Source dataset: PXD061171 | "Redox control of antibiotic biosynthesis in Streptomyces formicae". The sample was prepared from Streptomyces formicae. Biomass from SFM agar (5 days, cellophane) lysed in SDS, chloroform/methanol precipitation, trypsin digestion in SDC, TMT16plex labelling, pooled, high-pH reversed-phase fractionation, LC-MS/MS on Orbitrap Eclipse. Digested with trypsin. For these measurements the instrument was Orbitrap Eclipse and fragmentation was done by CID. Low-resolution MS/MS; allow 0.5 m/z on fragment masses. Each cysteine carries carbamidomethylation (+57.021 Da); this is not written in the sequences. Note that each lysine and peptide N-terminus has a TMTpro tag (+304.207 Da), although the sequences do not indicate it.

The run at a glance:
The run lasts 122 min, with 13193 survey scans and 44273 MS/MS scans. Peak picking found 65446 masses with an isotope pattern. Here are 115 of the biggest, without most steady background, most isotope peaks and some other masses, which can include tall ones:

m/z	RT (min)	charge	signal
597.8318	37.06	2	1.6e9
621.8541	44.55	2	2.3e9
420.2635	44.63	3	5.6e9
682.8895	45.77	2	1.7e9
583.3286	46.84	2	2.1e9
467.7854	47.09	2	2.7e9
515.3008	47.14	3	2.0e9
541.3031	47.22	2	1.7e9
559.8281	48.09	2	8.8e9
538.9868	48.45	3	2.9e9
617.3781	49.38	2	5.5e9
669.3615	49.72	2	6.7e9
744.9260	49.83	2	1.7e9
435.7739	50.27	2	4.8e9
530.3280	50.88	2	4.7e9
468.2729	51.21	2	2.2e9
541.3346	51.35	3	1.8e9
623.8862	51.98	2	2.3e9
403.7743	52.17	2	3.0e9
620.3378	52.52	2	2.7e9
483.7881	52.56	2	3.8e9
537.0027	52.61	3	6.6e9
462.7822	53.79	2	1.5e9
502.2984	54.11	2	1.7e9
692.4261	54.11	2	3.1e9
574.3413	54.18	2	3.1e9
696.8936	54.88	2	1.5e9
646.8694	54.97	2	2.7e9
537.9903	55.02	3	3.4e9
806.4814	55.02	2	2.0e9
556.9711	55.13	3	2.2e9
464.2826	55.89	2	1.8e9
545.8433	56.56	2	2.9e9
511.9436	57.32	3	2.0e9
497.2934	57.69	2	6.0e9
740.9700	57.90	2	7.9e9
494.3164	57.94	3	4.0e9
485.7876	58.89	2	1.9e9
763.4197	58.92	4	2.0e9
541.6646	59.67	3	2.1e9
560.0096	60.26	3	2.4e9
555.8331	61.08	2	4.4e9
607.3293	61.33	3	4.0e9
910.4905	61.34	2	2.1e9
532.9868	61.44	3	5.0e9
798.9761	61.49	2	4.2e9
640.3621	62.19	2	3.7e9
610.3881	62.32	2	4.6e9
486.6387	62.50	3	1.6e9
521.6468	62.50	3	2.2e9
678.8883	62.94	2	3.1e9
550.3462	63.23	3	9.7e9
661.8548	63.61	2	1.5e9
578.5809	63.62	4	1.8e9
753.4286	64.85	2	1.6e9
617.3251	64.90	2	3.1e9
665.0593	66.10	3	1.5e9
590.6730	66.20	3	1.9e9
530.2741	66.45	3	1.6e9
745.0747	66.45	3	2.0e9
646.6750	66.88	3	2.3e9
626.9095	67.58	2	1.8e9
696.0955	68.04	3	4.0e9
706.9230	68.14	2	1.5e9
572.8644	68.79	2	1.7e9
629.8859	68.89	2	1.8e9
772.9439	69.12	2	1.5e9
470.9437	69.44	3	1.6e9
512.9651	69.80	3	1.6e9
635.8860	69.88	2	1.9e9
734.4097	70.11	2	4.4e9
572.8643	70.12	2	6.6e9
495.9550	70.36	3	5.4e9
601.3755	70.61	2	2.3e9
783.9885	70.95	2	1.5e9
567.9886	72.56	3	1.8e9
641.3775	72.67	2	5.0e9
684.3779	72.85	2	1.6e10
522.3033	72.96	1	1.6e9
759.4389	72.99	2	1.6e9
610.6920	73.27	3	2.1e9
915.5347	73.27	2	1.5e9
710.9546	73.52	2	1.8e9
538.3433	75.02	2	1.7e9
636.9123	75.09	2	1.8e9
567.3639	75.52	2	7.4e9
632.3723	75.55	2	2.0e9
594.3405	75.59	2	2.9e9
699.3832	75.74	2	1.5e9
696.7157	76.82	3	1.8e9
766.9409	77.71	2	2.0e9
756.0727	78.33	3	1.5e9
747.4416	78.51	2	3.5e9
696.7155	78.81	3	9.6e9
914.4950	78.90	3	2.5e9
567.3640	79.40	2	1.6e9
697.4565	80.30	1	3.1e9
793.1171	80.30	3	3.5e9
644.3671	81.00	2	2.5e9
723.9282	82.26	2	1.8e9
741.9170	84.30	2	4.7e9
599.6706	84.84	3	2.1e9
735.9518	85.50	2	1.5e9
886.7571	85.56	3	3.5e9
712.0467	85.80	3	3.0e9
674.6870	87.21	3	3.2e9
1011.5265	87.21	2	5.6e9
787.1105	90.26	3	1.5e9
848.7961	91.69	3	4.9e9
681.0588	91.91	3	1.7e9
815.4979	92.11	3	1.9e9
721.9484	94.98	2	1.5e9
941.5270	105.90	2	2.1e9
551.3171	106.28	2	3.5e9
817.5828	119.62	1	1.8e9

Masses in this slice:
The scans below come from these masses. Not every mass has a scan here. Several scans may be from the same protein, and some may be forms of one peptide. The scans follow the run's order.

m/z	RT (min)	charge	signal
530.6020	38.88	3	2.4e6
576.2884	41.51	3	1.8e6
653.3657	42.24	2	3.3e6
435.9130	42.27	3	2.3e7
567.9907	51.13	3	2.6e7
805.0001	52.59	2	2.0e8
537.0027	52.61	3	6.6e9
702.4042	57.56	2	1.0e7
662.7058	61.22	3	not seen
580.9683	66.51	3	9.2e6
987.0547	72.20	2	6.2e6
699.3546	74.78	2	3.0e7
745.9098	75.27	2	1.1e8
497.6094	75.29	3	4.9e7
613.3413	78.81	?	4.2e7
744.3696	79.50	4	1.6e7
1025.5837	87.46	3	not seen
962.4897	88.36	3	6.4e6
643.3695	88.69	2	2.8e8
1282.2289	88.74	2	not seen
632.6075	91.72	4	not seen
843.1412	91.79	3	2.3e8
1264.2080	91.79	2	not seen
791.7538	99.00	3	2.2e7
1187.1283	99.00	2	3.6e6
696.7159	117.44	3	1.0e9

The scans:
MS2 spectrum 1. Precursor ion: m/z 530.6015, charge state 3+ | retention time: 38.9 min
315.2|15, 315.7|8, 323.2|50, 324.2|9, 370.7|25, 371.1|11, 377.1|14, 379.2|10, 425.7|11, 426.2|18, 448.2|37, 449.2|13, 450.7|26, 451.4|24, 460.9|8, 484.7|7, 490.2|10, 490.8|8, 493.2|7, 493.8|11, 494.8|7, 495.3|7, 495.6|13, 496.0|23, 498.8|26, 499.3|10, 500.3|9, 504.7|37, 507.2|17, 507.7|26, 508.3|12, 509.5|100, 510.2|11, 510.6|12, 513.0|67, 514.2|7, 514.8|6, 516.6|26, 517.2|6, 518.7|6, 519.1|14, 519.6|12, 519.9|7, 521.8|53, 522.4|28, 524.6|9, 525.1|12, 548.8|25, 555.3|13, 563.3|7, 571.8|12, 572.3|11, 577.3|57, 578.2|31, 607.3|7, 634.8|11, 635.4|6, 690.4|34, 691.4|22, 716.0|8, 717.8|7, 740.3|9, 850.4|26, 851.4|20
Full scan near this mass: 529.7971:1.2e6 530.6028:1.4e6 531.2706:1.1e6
Labelled peaks:
- y3+ +TTR, 377.1
- y4+ +A, 448.2
- y5+ +E, 577.3
- y6+ +L, 690.4
- y7+ +C, 850.4
- y7++, 426.2
- y8++ +Q, 490.2
- b2+ +YS, 555.3
- b4+ +GQ, 740.3
- b5++ +C, 450.7
- b6++ +L, 507.2
- b7++ +E, 571.8
- b8++ +A, 607.3
- y4+ iso1, 449.2
Rank 1: YSGQCLEATTR - 99%
Source protein: Uncharacterized protein (KY5_5610, A0A291QGE9)

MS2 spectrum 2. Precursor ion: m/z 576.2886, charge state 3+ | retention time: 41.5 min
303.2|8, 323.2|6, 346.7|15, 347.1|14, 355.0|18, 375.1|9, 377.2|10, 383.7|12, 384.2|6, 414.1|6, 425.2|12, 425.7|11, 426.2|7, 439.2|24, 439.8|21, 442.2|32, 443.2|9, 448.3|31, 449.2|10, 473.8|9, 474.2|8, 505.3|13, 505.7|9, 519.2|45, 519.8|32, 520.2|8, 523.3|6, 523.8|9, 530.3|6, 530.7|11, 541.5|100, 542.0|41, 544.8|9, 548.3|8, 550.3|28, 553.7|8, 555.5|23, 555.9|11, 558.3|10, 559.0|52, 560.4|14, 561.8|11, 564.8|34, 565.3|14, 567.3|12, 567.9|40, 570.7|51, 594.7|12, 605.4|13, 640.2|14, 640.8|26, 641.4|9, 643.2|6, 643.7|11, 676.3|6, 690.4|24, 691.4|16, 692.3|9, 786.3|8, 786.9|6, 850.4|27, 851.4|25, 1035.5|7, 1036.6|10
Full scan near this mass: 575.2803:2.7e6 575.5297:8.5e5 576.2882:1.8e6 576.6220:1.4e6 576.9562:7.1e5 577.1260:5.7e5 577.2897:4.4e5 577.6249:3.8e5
Compared with scan 1, the neutral mass is about 137.06 Da heavier. Shared peaks include scan 1's y3+, y4+, y6+, y7+ and y7++. Moved by the same mass, divided by the ion's charge: that scan's b5++ to 519.2 (b6++ here), b7++ to 640.8 (b8++ here).
Labelled peaks:
- y3+ +TTR, 377.2
- y4+ +A, 448.3
- y6+ +LE, 690.4
- y7+ +C, 850.4
- y7++, 425.7
- y9+ +GQ, 1035.5
- y10++ +S, 561.8
- y11++ +Y, 643.7
- b1+ +H, 442.2
- b2+ +Y, 605.4
- b2++, 303.2
- b3++ +S, 346.7
- b5++ +GQ, 439.2
- b6++ +C, 519.2
- b8++ +LE, 640.8
- a1+, 414.1
- parent-H2O+++, 570.7
- b1+ iso1, 443.2
- y4+ iso1, 449.2
Rank 1: HYSGQCLEATTR - 99%
Source protein: Uncharacterized protein (KY5_5610, A0A291QGE9)

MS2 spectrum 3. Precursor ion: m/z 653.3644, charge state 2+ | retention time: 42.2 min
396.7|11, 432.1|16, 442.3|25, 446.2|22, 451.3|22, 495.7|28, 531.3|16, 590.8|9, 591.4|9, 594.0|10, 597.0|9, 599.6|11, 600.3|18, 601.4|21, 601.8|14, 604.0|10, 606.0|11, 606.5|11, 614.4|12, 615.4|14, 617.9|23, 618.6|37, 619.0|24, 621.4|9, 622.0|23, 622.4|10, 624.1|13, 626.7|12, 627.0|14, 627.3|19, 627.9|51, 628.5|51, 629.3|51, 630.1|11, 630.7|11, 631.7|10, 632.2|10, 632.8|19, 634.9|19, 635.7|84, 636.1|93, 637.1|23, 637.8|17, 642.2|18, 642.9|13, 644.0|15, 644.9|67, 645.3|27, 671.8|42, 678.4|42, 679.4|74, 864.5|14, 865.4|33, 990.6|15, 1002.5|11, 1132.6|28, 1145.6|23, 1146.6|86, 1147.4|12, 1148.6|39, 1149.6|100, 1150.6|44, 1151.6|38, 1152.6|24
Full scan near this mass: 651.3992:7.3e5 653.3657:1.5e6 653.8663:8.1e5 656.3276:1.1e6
Labelled peaks:
- y6+, 678.4
- y8+ +AD, 864.5
- b1+ +H, 442.3
- b3+ +AD, 628.5
- a3+, 600.3
Rank 1: HADYVVAAR - 90%
Source protein: Oligopeptide transport system permease protein OppC (KY5_5213, A0A291QEU6)

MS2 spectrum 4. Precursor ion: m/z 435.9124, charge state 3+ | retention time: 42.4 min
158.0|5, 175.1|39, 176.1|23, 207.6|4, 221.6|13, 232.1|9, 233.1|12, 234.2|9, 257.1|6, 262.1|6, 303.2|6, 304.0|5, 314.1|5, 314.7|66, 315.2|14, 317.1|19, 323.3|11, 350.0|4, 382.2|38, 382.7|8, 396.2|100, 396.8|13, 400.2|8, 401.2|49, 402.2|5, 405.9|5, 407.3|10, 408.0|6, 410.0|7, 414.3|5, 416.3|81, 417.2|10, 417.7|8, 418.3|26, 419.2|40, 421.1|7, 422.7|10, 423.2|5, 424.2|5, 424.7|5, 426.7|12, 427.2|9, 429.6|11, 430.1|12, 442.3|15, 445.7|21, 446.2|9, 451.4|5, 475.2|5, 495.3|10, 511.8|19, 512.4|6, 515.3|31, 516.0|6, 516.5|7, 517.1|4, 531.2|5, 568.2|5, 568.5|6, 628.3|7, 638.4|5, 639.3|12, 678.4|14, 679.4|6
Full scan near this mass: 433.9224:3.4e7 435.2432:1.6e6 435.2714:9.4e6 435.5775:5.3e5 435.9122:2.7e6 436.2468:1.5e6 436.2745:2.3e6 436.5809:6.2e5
Same neutral mass as scan 3, in a different charge state and at about the same time. The peaks in common include that scan's b1+, b3+ and y6+.
Labelled peaks:
- y1+ +R, 175.1
- y3+ +AA, 317.1
- y4+ +V, 416.3
- y5+ +V, 515.3
- y6+ +Y, 678.4
- b1+ +H, 442.3
- b1++, 221.6
- b3+ +AD, 628.3
- b3++, 314.7
- b4++ +Y, 396.2
- b5++ +V, 445.7
- y1-NH3+, 158.0
- a1+, 414.3
- b2-H2O+ or b6++, 495.3
- parent-H2O+++, 430.1
- y4+ iso1, 417.2
- y6+ iso1, 679.4
Rank 1: HADYVVAAR - 99%
Source protein: Oligopeptide transport system permease protein OppC (KY5_5213, A0A291QEU6)

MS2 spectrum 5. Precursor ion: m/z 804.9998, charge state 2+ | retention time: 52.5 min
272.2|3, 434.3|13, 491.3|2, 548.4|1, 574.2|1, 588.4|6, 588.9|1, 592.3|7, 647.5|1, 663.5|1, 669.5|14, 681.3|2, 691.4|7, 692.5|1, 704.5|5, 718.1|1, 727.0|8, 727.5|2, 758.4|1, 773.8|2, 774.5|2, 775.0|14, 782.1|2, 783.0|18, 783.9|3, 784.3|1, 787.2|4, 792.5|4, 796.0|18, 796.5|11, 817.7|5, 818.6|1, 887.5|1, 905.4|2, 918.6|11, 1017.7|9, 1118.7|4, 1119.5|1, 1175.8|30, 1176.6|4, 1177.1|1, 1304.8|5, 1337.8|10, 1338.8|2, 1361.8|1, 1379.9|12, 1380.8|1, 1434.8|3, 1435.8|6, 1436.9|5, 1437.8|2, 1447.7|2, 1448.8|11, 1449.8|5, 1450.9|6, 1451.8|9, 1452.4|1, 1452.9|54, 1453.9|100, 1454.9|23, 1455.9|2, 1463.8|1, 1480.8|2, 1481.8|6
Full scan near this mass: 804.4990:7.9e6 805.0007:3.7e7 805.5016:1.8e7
Labelled peaks:
- y2+ +PR, 272.2
- y3+ +K, 704.5
- y4+ +L, 817.7
- y5+ +T, 918.6
- y6+ +V, 1017.7
- y7+ +T, 1118.7
- y8+ +G, 1175.8
- y8++, 588.4
- b1+ +E, 434.3
- b2+ +G, 491.3
- b3+ +T, 592.3
- b4+ +V, 691.4
- b5+ +T, 792.5
- b6+ +L, 905.4
- b7+ +K, 1337.8
- b7++, 669.5
- b8+ +P, 1434.8
- b5-H2O+, 774.5
- b6-H2O+, 887.5
- parent-H2O++, 796.0
- b4+ iso1, 692.5
- y4+ iso1, 818.6
- y8+ iso1, 1176.6
- b7+ iso1, 1338.8
Rank 1: EGTVTLKPR - 99%
Source protein: Uncharacterized protein (KY5_5610, A0A291QGE9)

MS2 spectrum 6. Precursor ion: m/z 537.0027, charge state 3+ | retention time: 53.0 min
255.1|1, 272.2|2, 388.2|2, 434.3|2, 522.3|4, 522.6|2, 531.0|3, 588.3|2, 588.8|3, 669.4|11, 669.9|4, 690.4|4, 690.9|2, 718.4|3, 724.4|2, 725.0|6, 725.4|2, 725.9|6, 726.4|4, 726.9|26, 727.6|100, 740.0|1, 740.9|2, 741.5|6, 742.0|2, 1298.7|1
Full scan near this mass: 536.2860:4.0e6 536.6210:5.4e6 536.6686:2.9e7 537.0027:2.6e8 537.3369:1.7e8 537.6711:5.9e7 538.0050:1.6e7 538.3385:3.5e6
The same neutral mass as scan 5, in a different charge state. Recurring here: scan 5's b1+, b7++, y2+ and y8++.
Labelled peaks:
- y2+ +PR, 272.2
- y8++, 588.8
- b1+ +E, 434.3
- b7++, 669.4
- b8++ +P, 718.4
- parent-H2O+++, 531.0
Rank 1: EGTVTLKPR - 90%
Source protein: Uncharacterized protein (KY5_5610, A0A291QGE9)

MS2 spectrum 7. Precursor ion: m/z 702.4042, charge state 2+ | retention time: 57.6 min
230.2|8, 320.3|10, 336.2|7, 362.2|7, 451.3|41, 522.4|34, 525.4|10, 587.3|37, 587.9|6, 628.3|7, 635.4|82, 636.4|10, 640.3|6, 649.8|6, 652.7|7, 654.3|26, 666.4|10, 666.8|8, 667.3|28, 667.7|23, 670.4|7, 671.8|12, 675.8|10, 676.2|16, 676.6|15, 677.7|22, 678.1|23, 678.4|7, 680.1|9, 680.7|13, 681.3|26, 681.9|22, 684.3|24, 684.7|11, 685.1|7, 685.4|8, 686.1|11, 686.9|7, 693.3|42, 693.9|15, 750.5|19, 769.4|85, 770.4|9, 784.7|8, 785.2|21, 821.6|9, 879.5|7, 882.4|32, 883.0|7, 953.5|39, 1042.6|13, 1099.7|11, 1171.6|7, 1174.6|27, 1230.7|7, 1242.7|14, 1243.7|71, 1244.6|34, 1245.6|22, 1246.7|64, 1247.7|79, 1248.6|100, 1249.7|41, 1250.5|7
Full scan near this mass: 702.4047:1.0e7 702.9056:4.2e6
Labelled peaks:
- y1+ +K, 451.3
- y2+ +A, 522.4
- y3+ +I, 635.4
- y4+ +D, 750.5
- y5+ +E, 879.5
- y6+ +Y, 1042.6
- b1+ +G, 362.2
- b2+ +Y, 525.4
- b3+ +E, 654.3
- b4+ +D, 769.4
- b5+ +I, 882.4
- b6+ +A, 953.5
- parent-H2O++, 693.3
- b4+ iso1, 770.4
Rank 1: GYEDIAK - 99%
Source protein: Amino acid ABC transporter, periplasmic amino acid-binding protein (KY5_2972, A0A291Q865)

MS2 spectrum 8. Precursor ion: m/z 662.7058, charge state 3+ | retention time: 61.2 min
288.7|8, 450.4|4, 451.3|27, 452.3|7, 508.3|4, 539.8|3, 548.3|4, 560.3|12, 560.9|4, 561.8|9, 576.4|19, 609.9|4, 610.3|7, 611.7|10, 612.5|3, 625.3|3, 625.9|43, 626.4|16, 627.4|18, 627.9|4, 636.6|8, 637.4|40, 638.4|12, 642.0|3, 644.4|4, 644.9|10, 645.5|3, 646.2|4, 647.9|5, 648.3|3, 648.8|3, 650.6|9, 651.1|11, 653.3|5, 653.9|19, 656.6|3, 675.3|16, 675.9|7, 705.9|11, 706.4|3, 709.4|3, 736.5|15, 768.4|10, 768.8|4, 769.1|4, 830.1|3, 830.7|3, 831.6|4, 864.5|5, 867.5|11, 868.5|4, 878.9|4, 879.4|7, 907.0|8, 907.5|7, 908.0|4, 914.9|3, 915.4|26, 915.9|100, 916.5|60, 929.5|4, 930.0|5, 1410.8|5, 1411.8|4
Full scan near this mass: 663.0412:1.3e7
Labelled peaks:
- y1+ +K, 451.3
- y2+ +W, 637.4
- y3+ +V, 736.5
- y4+ +Q, 864.5
- y9+, 1410.8
- y9++, 705.9
- b2+ +RD, 576.4
- b2++, 288.7
- b7++, 561.8
- b8++ +Q, 625.9
- b9++ +V, 675.3
- b10++ +W, 768.4
- a2+, 548.3
- y1+ iso1, 452.3
- y2+ iso1, 638.4
- y9+ iso1, 1411.8
Rank 1: RDPGQTYQVWK - 98%
Source protein: Uncharacterized protein (KY5_5610, A0A291QGE9)

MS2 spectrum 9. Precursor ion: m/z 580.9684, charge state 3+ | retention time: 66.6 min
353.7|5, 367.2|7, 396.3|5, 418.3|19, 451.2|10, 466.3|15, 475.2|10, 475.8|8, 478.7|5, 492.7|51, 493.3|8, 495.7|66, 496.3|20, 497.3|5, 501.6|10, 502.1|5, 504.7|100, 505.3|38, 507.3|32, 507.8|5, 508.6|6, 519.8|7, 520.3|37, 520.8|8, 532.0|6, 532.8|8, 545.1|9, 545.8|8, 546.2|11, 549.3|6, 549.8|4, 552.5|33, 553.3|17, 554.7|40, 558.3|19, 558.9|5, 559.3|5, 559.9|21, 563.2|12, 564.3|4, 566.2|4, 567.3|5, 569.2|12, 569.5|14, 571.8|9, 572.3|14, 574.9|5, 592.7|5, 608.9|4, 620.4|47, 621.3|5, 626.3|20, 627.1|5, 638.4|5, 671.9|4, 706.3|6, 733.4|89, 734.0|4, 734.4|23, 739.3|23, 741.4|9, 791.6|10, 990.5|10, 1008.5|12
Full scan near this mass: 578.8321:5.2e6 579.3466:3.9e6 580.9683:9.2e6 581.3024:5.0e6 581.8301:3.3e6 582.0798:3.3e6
Labelled peaks:
- y3+ +YQR, 466.3
- y4+ +C, 626.3
- y5+ +L, 739.3
- y8+ +PTA, 1008.5
- y8++, 504.7
- b2+ +AE, 505.3
- b3+ +D, 620.4
- b4+ +I, 733.4
- b8++, 558.3
- b9++ +C, 638.4
- y8-H2O+, 990.5
- y9-H2O++, 552.5
- b7-H2O++, 492.7
- b8-H2O++, 549.3
- b3+ iso1, 621.3
- y4+ iso1, 627.1
Rank 1: AEDIPTALCYQR - 99%
Source protein: Transglutaminase-like enzyme, putative cysteine protease (KY5_0902c, A0A291Q2D4)

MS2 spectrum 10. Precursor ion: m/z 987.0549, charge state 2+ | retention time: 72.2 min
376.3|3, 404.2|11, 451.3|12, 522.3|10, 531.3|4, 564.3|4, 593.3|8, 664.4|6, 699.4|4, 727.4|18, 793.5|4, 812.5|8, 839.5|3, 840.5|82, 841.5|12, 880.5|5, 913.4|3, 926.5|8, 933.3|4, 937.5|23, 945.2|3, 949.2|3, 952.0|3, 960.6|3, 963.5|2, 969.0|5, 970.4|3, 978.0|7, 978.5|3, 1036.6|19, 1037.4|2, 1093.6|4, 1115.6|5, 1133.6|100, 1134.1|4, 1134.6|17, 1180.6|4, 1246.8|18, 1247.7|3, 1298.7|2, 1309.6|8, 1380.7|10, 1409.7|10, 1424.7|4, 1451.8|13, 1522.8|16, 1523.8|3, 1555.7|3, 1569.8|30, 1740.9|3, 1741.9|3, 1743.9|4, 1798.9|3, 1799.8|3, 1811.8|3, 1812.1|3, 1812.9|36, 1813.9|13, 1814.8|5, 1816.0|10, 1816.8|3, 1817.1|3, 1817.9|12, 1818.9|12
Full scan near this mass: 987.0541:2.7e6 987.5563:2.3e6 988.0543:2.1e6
Labelled peaks:
- y1+ +K, 451.3
- y2+ +A, 522.3
- y3+ +A, 593.3
- y4+ +A, 664.4
- y5+ +E, 793.5
- y6+ +S, 880.5
- y9+ +PVG, 1133.6
- y10+ +L, 1246.8
- y11+ +Y, 1409.7
- y12+ +C, 1569.8
- b1+ +V, 404.2
- b2+ +C, 564.3
- b3+ +Y, 727.4
- b4+ +L, 840.5
- b7+ +PVG, 1093.6
- b8+ +S, 1180.6
- b9+ +E, 1309.6
- b10+ +A, 1380.7
- b11+ +A, 1451.8
- b12+ +A, 1522.8
- y9-H2O+, 1115.6
- a1+, 376.3
- a3+, 699.4
- a4+, 812.5
- b5+ or y7+, 937.5
- y8+ or b6+, 1036.6
- parent-H2O++, 978.0
- b4+ iso1, 841.5
- y10+ iso1, 1247.7
- b12+ iso1, 1523.8
Rank 1: VCYLPVGSEAAAK - 99%
Source protein: Inositol-1-phosphate synthase (KY5_4044, A0A291QBR0)

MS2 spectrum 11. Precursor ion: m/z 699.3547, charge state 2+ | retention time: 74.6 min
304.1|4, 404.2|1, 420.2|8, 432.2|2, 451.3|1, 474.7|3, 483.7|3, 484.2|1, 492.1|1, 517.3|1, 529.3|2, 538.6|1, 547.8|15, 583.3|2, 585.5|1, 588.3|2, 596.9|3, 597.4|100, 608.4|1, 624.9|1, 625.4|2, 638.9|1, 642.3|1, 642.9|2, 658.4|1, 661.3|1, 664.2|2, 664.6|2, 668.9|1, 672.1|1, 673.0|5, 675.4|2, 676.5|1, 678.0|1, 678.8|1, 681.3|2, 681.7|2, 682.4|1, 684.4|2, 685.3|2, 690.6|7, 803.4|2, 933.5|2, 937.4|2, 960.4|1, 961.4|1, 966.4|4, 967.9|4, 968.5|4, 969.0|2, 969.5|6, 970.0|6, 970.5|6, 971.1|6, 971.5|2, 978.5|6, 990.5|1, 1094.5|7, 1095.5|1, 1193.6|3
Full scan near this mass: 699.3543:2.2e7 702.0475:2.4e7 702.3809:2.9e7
Labelled peaks:
- y2+ +VW, 304.1
- y8+, 978.5
- b1+ +D, 420.2
- b5+, 803.4
- b6+ +Y, 966.4
- b7+ +Q, 1094.5
- b7++, 547.8
- b8+ +V, 1193.6
- parent-H2O++, 690.6
- b7+ iso1, 1095.5
Rank 1: DPGQTYQVW - 90%
Source protein: Uncharacterized protein (KY5_5610, A0A291QGE9)

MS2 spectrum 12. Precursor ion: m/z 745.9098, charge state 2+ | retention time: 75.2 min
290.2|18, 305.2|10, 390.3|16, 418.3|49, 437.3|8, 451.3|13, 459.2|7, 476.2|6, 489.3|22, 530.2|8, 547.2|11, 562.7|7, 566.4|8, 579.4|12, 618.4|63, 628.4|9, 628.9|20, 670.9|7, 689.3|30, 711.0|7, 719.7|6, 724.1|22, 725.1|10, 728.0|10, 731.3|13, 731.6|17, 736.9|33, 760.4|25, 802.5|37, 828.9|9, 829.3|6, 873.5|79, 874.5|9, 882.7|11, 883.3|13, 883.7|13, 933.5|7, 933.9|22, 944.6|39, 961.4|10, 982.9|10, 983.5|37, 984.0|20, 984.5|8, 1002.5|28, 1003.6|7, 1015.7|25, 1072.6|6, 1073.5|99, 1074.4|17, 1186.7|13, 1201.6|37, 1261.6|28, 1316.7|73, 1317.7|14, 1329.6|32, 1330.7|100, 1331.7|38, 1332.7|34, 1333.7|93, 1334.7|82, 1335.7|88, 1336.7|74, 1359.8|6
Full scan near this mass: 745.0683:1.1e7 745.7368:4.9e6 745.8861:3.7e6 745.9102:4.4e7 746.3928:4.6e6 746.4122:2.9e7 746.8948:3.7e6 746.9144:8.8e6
Labelled peaks:
- y2+ +DR, 290.2
- y4+ +GE, 476.2
- y5+ +A, 547.2
- y7+ +AA, 689.3
- y8+ +A, 760.4
- y9+ +L, 873.5
- y9++, 437.3
- y10+ +E, 1002.5
- y11+ +A, 1073.5
- b1+ +L, 418.3
- b2+ +A, 489.3
- b4+ +EL, 731.6
- b5+ +A, 802.5
- b7+ +AA, 944.6
- b8+ +A, 1015.7
- b9+ +G, 1072.6
- b10+ +E, 1201.6
- b11+ +D, 1316.7
- y4-NH3+, 459.2
- y5-NH3+, 530.2
- a1+, 390.3
- b3+ or y6+, 618.4
- parent-H2O++, 736.9
- y9+ iso1, 874.5
- y10+ iso1, 1003.6
- y11+ iso1, 1074.4
- b11+ iso1, 1317.7
Rank 1: LAELAAAAGEDR - 99%
Source protein: IclR family transcriptional regulator NdgR (ndgR, A0ABY3WH53)

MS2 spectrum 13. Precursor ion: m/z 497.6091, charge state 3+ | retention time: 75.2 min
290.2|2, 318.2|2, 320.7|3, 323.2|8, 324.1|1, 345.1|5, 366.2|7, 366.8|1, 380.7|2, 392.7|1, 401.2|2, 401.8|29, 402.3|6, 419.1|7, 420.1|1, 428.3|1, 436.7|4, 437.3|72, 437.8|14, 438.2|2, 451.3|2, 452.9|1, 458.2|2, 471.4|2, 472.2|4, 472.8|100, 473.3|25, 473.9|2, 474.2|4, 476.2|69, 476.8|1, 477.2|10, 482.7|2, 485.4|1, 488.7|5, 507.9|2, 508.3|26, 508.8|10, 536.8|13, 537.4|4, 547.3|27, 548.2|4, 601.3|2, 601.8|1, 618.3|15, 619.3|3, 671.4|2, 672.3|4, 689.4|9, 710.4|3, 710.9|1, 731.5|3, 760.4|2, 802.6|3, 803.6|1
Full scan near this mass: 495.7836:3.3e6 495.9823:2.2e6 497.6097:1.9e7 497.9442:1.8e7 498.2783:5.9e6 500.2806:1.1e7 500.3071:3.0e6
The same neutral mass as scan 12, in a different charge state and at about the same time. The peaks in common include that scan's b4+, b5+, y4+, y5+ and y7+.
Labelled peaks:
- y3+ +EDR, 419.1
- y4+ +G, 476.2
- y5+ +A, 547.3
- y7+ +AA, 689.4
- y7++, 345.1
- y8++ +A, 380.7
- b4+, 731.5
- b5+ +A, 802.6
- b5++, 401.8
- b7++ +AA, 472.8
- b8++ +A, 508.3
- b9++ +G, 536.8
- y4-H2O+, 458.2
- y7-NH3+, 672.3
- y9++ or b6++, 437.3
- y6+ or b3+, 618.3
- y3+ iso1, 420.1
- y5+ iso1, 548.2
- b5+ iso1, 803.6
Rank 1: LAELAAAAGEDR - 99%
Source protein: IclR family transcriptional regulator NdgR (ndgR, A0ABY3WH53)

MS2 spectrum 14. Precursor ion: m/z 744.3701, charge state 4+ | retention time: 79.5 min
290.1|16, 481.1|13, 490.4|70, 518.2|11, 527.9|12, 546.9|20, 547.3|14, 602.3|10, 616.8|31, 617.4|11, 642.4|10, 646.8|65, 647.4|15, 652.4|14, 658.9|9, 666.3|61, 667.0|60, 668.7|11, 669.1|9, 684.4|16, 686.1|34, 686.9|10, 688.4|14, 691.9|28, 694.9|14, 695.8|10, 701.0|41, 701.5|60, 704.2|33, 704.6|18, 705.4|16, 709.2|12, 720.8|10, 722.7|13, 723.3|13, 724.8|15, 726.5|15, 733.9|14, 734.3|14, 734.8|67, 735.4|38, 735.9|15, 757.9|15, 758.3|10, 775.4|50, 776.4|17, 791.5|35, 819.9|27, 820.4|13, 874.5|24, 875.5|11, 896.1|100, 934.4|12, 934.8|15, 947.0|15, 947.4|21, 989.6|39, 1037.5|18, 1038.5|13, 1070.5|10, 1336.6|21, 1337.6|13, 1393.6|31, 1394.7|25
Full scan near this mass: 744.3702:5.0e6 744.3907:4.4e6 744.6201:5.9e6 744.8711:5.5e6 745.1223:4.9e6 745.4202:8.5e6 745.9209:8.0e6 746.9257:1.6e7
Labelled peaks:
- y2+ +DR, 290.1
- y4+ +LD, 518.2
- y5+ +W, 704.2
- y6+ +A, 775.4
- y7+ +V, 874.5
- y8+ +Y, 1037.5
- y11+ +PSD, 1336.6
- y11++, 668.7
- y12+ +G, 1393.6
- b8++, 616.8
- b9++ +V, 666.3
- b10++ +H, 734.8
- b11++ +I, 791.5
- b12+++ +G, 547.3
- b15+++ +PSD, 646.8
- b21+++, 896.1
- b3-NH3+ or y12-H2O++, 688.4
- b16+++ or y18+++, 701.0
- b12++ or b19+++, 819.9
- y6+ iso1, 776.4
- y8+ iso1, 1038.5
- y11+ iso1, 1337.6
- y12+ iso1, 1394.7
Rank 1: DRELGENNVHIGPSDYVAWLDDR - 99%
Source protein: Inositol-1-phosphate synthase (KY5_4044, A0A291QBR0)

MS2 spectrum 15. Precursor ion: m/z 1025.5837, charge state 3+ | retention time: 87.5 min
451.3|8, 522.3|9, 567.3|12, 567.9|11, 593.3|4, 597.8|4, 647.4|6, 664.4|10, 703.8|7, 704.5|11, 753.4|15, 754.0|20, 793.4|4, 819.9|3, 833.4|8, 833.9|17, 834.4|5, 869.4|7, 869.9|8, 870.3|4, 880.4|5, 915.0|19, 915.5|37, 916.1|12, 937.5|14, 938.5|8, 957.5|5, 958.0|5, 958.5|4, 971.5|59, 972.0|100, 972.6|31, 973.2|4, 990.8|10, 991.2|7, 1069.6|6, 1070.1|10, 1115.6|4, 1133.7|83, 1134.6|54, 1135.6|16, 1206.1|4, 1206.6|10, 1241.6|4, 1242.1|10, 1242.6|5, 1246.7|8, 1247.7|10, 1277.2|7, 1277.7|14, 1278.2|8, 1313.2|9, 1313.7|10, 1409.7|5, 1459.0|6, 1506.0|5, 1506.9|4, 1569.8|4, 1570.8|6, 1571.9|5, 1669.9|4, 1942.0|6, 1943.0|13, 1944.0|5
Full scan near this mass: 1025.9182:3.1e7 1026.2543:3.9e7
Against scan 10, the neutral mass is about 1101.63 Da heavier. The peaks in common include scan 10's y3+, y4+, y5+, y6+, y9+, y10+, y11+ and y12+. Shifted by that mass: scan 10's b1+ to 1506.0 (b8+ here), b4+ to 1942.0 (b11+ here).
Labelled peaks:
- y1+ +K, 451.3
- y2+ +A, 522.3
- y3+ +A, 593.3
- y4+ +A, 664.4
- y5+ +E, 793.4
- y6+ +S, 880.4
- y7+ +G, 937.5
- y9+ +PV, 1133.7
- y9++, 567.3
- y10+ +L, 1246.7
- y11+ +Y, 1409.7
- y12+ +C, 1569.8
- b5++, 597.8
- b8+ +VLV, 1506.0
- b8++, 753.4
- b9++ +C, 833.9
- b10++ +Y, 915.0
- b11+ +L, 1942.0
- b11++, 972.0
- b13++ +PV, 1070.1
- b16++ +GSE, 1206.6
- b17++ +A, 1242.1
- b18++ +A, 1277.7
- y9-H2O+, 1115.6
- y7+ iso1, 938.5
- y9+ iso1, 1134.6
- b8+ iso1, 1506.9
Rank 1: DKQVDVLVCYLPVGSEAAAK - 99%
Source protein: Inositol-1-phosphate synthase (KY5_4044, A0A291QBR0)

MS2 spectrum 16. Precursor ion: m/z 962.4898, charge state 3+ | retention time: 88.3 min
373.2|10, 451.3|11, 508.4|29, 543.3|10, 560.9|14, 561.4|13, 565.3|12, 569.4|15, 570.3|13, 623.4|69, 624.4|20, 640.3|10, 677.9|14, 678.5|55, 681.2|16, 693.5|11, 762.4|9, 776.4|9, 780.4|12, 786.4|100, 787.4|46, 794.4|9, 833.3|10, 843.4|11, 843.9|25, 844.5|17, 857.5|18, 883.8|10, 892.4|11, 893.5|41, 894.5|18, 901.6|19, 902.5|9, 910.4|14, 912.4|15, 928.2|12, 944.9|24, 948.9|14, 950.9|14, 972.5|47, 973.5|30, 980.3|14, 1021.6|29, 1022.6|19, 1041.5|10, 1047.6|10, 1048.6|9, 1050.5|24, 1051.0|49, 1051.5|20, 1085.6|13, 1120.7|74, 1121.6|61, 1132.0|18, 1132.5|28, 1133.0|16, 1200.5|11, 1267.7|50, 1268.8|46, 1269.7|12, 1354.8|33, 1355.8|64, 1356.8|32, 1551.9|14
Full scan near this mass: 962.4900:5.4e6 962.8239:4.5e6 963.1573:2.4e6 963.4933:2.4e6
Labelled peaks:
- y1+ +K, 451.3
- y2+ +G, 508.4
- y3+ +D, 623.4
- y4+ +Y, 786.4
- y5+ +A, 857.5
- y6+ +D, 972.5
- y7+ +L, 1085.6
- y7++, 543.3
- y8+ +D, 1200.5
- y13++, 883.8
- b4+, 693.5
- b5+ +S, 780.4
- b6+ +I, 893.5
- b7+ +Q, 1021.6
- b8+ +V, 1120.7
- b9+ +F, 1267.7
- b10+ +S, 1354.8
- b10++, 677.9
- b13++ +DDT, 843.4
- b17++, 1051.0
- b5-H2O+, 762.4
- b17-H2O++, 1041.5
- y3+ iso1, 624.4
- y4+ iso1, 787.4
- b6+ iso1, 894.5
- y6+ iso1, 973.5
- b7+ iso1, 1022.6
- b8+ iso1, 1121.6
- b9+ iso1, 1268.8
Rank 1: SLTSSIQVFSDDTDLDAYDGK - 99%
Source protein: Uncharacterized protein (KY5_5610, A0A291QGE9)

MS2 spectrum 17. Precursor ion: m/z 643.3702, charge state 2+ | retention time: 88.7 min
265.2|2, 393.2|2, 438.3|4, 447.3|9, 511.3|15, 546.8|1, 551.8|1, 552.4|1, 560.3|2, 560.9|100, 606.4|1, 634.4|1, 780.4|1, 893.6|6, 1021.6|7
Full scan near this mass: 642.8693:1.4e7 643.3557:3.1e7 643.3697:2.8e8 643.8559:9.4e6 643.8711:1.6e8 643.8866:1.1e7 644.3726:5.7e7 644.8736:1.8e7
Against scan 16, the neutral mass is about 1599.72 Da lighter. Recurring here: that scan's b5+, b6+ and b7+.
Labelled peaks:
- y2+ +VF, 265.2
- y3+ +Q, 393.2
- b3+ +SLT, 606.4
- b5+ +SS, 780.4
- b6+ +I, 893.6
- b7+ +Q, 1021.6
Rank 1: SLTSSIQVF - 90%
Source protein: Uncharacterized protein (KY5_5610, A0A291QGE9)

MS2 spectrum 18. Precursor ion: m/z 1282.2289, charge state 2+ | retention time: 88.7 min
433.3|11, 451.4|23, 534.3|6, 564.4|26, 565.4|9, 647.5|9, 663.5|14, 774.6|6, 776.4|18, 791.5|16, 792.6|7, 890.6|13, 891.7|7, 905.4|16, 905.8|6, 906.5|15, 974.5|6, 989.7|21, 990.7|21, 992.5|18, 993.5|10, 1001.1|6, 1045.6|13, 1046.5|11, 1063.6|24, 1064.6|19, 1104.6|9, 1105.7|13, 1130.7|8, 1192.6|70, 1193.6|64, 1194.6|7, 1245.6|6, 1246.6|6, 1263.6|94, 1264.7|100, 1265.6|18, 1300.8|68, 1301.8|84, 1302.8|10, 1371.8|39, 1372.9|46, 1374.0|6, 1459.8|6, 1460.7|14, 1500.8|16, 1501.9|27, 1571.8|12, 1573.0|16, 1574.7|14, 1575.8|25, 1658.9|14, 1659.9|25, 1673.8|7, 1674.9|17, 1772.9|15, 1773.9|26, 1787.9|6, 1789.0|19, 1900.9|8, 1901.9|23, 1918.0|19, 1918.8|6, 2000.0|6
Labelled peaks:
- y1+ +K, 451.4
- y2+ +L, 564.4
- y3+ +V, 663.5
- y4+ +Q, 791.5
- y5+ +V, 890.6
- y6+ +V, 989.7
- y7+ +D, 1104.6
- y9+ +PV, 1300.8
- y10+ +A, 1371.8
- y11+ +E, 1500.8
- y12+ +A, 1571.8
- y13+ +S, 1658.9
- y14+ +E, 1787.9
- b1+ +Q, 433.3
- b2+ +T, 534.3
- b3+ +I, 647.5
- b4+ +E, 776.4
- b5+ +E, 905.4
- b6+ +S, 992.5
- b7+ +A, 1063.6
- b8+ +E, 1192.6
- b9+ +A, 1263.6
- b11+ +PV, 1459.8
- b12+ +D, 1574.7
- b13+ +V, 1673.8
- b14+ +V, 1772.9
- b15+ +Q, 1900.9
- b16+ +V, 2000.0
- y4-NH3+, 774.6
- b6-H2O+, 974.5
- b7-H2O+, 1045.6
- b9-H2O+, 1245.6
- b9-NH3+, 1246.6
- y2+ iso1, 565.4
- y4+ iso1, 792.6
- y5+ iso1, 891.7
- b6+ iso1, 993.5
- b7+ iso1, 1064.6
- b8+ iso1, 1193.6
Rank 1: QTIEESAEAPVDVVQVLK - 99%
Source protein: Inositol-1-phosphate synthase (KY5_4044, A0A291QBR0)

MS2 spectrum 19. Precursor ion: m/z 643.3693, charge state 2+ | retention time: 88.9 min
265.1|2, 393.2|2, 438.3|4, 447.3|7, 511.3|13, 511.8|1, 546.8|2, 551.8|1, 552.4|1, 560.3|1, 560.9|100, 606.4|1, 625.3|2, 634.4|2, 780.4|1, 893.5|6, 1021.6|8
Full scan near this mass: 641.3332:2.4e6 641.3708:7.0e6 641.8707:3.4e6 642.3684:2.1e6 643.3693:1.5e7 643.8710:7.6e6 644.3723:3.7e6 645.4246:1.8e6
The same precursor as scan 17 and at about the same time. Shared peaks include that scan's b3+, b5+, b6+, b7+, y2+ and y3+.
Labelled peaks:
- y2+ +VF, 265.1
- y3+ +Q, 393.2
- b3+ +SLT, 606.4
- b5+ +SS, 780.4
- b6+ +I, 893.5
- b7+ +Q, 1021.6
- b7++, 511.3
- parent-H2O++, 634.4
Rank 1: SLTSSIQVF - 90%
Source protein: Uncharacterized protein (KY5_5610, A0A291QGE9)

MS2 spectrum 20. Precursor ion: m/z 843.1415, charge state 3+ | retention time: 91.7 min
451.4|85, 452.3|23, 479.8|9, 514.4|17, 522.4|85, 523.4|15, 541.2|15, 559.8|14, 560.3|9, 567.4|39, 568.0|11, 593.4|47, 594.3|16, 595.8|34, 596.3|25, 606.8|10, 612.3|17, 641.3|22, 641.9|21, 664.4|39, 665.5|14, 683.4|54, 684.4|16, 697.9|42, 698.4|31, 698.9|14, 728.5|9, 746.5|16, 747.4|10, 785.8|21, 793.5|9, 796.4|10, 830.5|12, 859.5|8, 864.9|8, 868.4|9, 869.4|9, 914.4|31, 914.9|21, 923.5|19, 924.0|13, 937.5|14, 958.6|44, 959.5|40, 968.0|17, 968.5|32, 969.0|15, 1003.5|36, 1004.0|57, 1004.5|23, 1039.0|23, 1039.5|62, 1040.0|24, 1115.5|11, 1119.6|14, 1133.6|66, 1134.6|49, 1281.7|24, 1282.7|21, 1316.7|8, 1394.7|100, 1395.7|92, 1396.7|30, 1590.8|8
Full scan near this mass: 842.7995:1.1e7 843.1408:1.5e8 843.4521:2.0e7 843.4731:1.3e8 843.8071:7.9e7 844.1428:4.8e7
Against scan 15, the neutral mass is about 547.33 Da lighter. Shared peaks include scan 15's y1+, y2+, y3+, y4+, y5+, y7+, y9+ and y9++. Moved by the same mass, divided by the ion's charge: that scan's b8+ to 958.6 (b6+ here), b9++ to 559.8 (b7++ here), b11+ to 1394.7 (b9+ here), b11++ to 697.9 (b9++ here), b17++ to 968.5 (b15++ here).
Labelled peaks:
- y1+ +K, 451.4
- y2+ +A, 522.4
- y3+ +A, 593.4
- y4+ +A, 664.4
- y5+ +E, 793.5
- y7+ +GS, 937.5
- y9+ +PV, 1133.6
- y9++, 567.4
- y12++ +CYL, 785.8
- b4+, 746.5
- b5+ +L, 859.5
- b6+ +V, 958.6
- b7++ +C, 559.8
- b8+ +Y, 1281.7
- b9+ +L, 1394.7
- b9++, 697.9
- b11+ +PV, 1590.8
- b15++, 968.5
- b16++ +A, 1004.0
- b17++ +A, 1039.5
- b2-H2O+, 514.4
- b4-H2O+, 728.5
- b14-H2O++, 923.5
- y1+ iso1, 452.3
- y2+ iso1, 523.4
- y3+ iso1, 594.3
- y4+ iso1, 665.5
- y9+ iso1, 1134.6
- b8+ iso1, 1282.7
- b9+ iso1, 1395.7
Rank 1: QVDVLVCYLPVGSEAAAK - 99%
Source protein: Inositol-1-phosphate synthase (KY5_4044, A0A291QBR0)

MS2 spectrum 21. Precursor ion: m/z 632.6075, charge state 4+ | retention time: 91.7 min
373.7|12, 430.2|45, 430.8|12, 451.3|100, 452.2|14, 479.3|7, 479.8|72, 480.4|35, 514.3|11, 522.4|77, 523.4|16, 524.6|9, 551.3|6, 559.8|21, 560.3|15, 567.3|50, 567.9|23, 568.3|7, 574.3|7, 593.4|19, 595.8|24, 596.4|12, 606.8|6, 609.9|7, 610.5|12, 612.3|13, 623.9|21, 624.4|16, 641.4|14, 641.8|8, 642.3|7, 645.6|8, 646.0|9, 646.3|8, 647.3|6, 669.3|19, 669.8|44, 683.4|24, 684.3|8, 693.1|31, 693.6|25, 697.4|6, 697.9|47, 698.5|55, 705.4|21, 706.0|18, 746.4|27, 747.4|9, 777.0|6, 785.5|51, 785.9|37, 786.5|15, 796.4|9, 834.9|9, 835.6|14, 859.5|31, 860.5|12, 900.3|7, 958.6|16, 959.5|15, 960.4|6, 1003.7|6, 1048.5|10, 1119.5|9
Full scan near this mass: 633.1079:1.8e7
Same neutral mass as scan 20, at another charge and at about the same time. Recurring here: that scan's b6+, b9++, b16++, y1+, y2+, y3+, y9++ and y12++.
Labelled peaks:
- y1+ +K, 451.3
- y2+ +A, 522.4
- y3+ +A, 593.4
- y9++, 567.3
- y10++ +L, 623.9
- y11++ +Y, 705.4
- y12++ +C, 785.5
- y13++ +V, 834.9
- b4+, 746.4
- b5+ +L, 859.5
- b6+ +V, 958.6
- b6++, 479.8
- b9++ +CYL, 697.9
- b16++, 1003.7
- b2-H2O+, 514.3
- y1+ iso1, 452.2
- y2+ iso1, 523.4
- b4+ iso1, 747.4
- b5+ iso1, 860.5
Rank 1: QVDVLVCYLPVGSEAAAK - 99%
Source protein: Inositol-1-phosphate synthase (KY5_4044, A0A291QBR0)

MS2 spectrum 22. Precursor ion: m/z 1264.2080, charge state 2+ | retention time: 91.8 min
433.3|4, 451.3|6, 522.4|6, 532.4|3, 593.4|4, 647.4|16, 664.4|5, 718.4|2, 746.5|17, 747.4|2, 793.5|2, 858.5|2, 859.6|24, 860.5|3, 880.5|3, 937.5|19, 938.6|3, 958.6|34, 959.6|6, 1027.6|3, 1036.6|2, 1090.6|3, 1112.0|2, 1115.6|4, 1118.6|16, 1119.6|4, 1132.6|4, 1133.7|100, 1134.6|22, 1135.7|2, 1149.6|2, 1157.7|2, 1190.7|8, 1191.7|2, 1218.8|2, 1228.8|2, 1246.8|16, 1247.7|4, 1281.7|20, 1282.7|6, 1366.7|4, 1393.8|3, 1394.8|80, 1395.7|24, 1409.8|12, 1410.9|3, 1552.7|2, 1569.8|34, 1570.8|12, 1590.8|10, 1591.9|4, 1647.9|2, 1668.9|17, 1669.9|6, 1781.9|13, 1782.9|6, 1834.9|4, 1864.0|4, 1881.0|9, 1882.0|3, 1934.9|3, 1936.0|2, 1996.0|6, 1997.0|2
The same neutral mass as scan 21, at another charge and at about the same time. Shared peaks include that scan's b4+, b5+, b6+, y1+, y2+ and y3+.
Labelled peaks:
- y1+ +K, 451.3
- y2+ +A, 522.4
- y3+ +A, 593.4
- y4+ +A, 664.4
- y5+ +E, 793.5
- y6+ +S, 880.5
- y7+ +G, 937.5
- y8+ +V, 1036.6
- y9+ +P, 1133.7
- y10+ +L, 1246.8
- y11+ +Y, 1409.8
- y12+ +C, 1569.8
- y13+ +V, 1668.9
- y14+ +L, 1781.9
- y15+ +V, 1881.0
- y16+ +D, 1996.0
- b1+ +Q, 433.3
- b2+ +V, 532.4
- b3+ +D, 647.4
- b4+ +V, 746.5
- b5+ +L, 859.6
- b6+ +V, 958.6
- b7+ +C, 1118.6
- b8+ +Y, 1281.7
- b9+ +L, 1394.8
- b11+ +PV, 1590.8
- b12+ +G, 1647.9
- b14+ +SE, 1864.0
- b15+ +A, 1934.9
- y9-H2O+, 1115.6
- y10-H2O+, 1228.8
- y12-NH3+, 1552.7
- a4+, 718.4
- a7+, 1090.6
- a9+, 1366.7
- b4+ iso1, 747.4
- b5+ iso1, 860.5
- y7+ iso1, 938.6
- b6+ iso1, 959.6
- b7+ iso1, 1119.6
- y9+ iso1, 1134.6
- y10+ iso1, 1247.7
- b8+ iso1, 1282.7
- b9+ iso1, 1395.7
- y11+ iso1, 1410.9
- y12+ iso1, 1570.8
- b11+ iso1, 1591.9
- y13+ iso1, 1669.9
- y14+ iso1, 1782.9
- y15+ iso1, 1882.0
- b15+ iso1, 1936.0
- y16+ iso1, 1997.0
Rank 1: QVDVLVCYLPVGSEAAAK - 99%
Source protein: Inositol-1-phosphate synthase (KY5_4044, A0A291QBR0)

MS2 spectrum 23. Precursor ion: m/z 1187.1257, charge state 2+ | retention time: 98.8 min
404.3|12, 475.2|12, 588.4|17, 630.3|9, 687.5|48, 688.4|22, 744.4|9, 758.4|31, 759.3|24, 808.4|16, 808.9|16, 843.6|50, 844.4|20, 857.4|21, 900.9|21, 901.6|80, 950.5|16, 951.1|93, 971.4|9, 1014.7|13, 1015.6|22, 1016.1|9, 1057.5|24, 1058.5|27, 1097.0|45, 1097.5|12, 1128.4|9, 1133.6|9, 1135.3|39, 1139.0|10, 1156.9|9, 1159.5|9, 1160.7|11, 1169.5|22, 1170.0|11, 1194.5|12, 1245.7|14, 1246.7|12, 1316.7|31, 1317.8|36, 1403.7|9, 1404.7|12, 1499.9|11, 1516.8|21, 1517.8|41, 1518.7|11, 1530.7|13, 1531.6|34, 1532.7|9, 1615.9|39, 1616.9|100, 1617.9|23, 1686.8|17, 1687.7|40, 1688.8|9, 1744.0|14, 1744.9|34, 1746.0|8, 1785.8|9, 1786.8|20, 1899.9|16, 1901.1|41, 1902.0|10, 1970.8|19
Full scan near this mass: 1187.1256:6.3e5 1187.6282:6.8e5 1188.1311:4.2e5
Labelled peaks:
- y5+, 630.3
- y6+ +Q, 758.4
- y7+ +V, 857.4
- y9+ +SL, 1057.5
- y14+, 1530.7
- y16+ +GV, 1686.8
- y17+ +V, 1785.8
- b1+ +V, 404.3
- b2+ +A, 475.2
- b3+ +I, 588.4
- b4+ +V, 687.5
- b5+ +G, 744.4
- b6+ +V, 843.6
- b8+ +GN, 1014.7
- b10+ +CA, 1245.7
- b11+ +A, 1316.7
- b12+ +S, 1403.7
- b13+ +L, 1516.8
- b14+ +V, 1615.9
- b15+ +Q, 1744.0
- b13-NH3+, 1499.9
- b4+ iso1, 688.4
- b6+ iso1, 844.4
- b10+ iso1, 1246.7
Rank 1: VAIVGVGNCAASLVQGVEYY - 99%
Source protein: Inositol-1-phosphate synthase (KY5_4044, A0A291QBR0)

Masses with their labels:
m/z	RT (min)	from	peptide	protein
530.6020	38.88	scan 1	YSGQCLEATTR	Uncharacterized protein (A0A291QGE9)
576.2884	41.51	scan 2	HYSGQCLEATTR	Uncharacterized protein (A0A291QGE9)
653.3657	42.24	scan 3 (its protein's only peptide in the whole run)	HADYVVAAR	Oligopeptide transport system permease protein OppC (A0A291QEU6) (rests on one peptide)
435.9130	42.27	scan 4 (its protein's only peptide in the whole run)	HADYVVAAR	Oligopeptide transport system permease protein OppC (A0A291QEU6) (rests on one peptide)
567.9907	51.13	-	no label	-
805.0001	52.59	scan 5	EGTVTLKPR	Uncharacterized protein (A0A291QGE9)
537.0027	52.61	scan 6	EGTVTLKPR	Uncharacterized protein (A0A291QGE9)
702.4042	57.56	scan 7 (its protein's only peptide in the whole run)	GYEDIAK	Amino acid ABC transporter, periplasmic amino acid-binding protein (A0A291Q865) (rests on one peptide)
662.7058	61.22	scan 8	RDPGQTYQVWK	Uncharacterized protein (A0A291QGE9)
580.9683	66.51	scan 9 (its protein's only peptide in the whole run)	AEDIPTALCYQR	Transglutaminase-like enzyme, putative cysteine protease (A0A291Q2D4) (rests on one peptide)
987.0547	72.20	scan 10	VCYLPVGSEAAAK	Inositol-1-phosphate synthase (A0A291QBR0)
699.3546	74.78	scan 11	DPGQTYQVW	Uncharacterized protein (A0A291QGE9)
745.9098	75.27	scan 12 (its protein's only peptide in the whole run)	LAELAAAAGEDR	ndgR (rests on one peptide)
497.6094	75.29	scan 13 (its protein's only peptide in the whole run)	LAELAAAAGEDR	ndgR (rests on one peptide)
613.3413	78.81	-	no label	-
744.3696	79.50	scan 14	DRELGENNVHIGPSDYVAWLDDR	Inositol-1-phosphate synthase (A0A291QBR0)
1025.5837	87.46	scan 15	DKQVDVLVCYLPVGSEAAAK	Inositol-1-phosphate synthase (A0A291QBR0)
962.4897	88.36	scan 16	SLTSSIQVFSDDTDLDAYDGK	Uncharacterized protein (A0A291QGE9)
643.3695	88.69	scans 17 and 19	SLTSSIQVF	Uncharacterized protein (A0A291QGE9)
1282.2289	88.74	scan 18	QTIEESAEAPVDVVQVLK	Inositol-1-phosphate synthase (A0A291QBR0)
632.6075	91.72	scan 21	QVDVLVCYLPVGSEAAAK	Inositol-1-phosphate synthase (A0A291QBR0)
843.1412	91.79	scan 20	QVDVLVCYLPVGSEAAAK	Inositol-1-phosphate synthase (A0A291QBR0)
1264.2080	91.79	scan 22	QVDVLVCYLPVGSEAAAK	Inositol-1-phosphate synthase (A0A291QBR0)
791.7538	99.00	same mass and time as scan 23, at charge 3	VAIVGVGNCAASLVQGVEYY	Inositol-1-phosphate synthase (A0A291QBR0)
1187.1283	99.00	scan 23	VAIVGVGNCAASLVQGVEYY	Inositol-1-phosphate synthase (A0A291QBR0)
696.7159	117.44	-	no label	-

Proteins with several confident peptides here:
- Scans 1, 2, 5, 6, 8, 11, 16, 17 and 19: 7 peptides of Uncharacterized protein (KY5_5610, A0A291QGE9). These scans cover residues 6-26, 31-41 and 61-81 of its 140 residues.
- Scans 10, 14, 15, 18, 20, 21, 22 and 23: 6 peptides of Inositol-1-phosphate synthase (KY5_4044, A0A291QBR0). These scans cover residues 6-25, 106-143 and 250-272 of its 360 residues.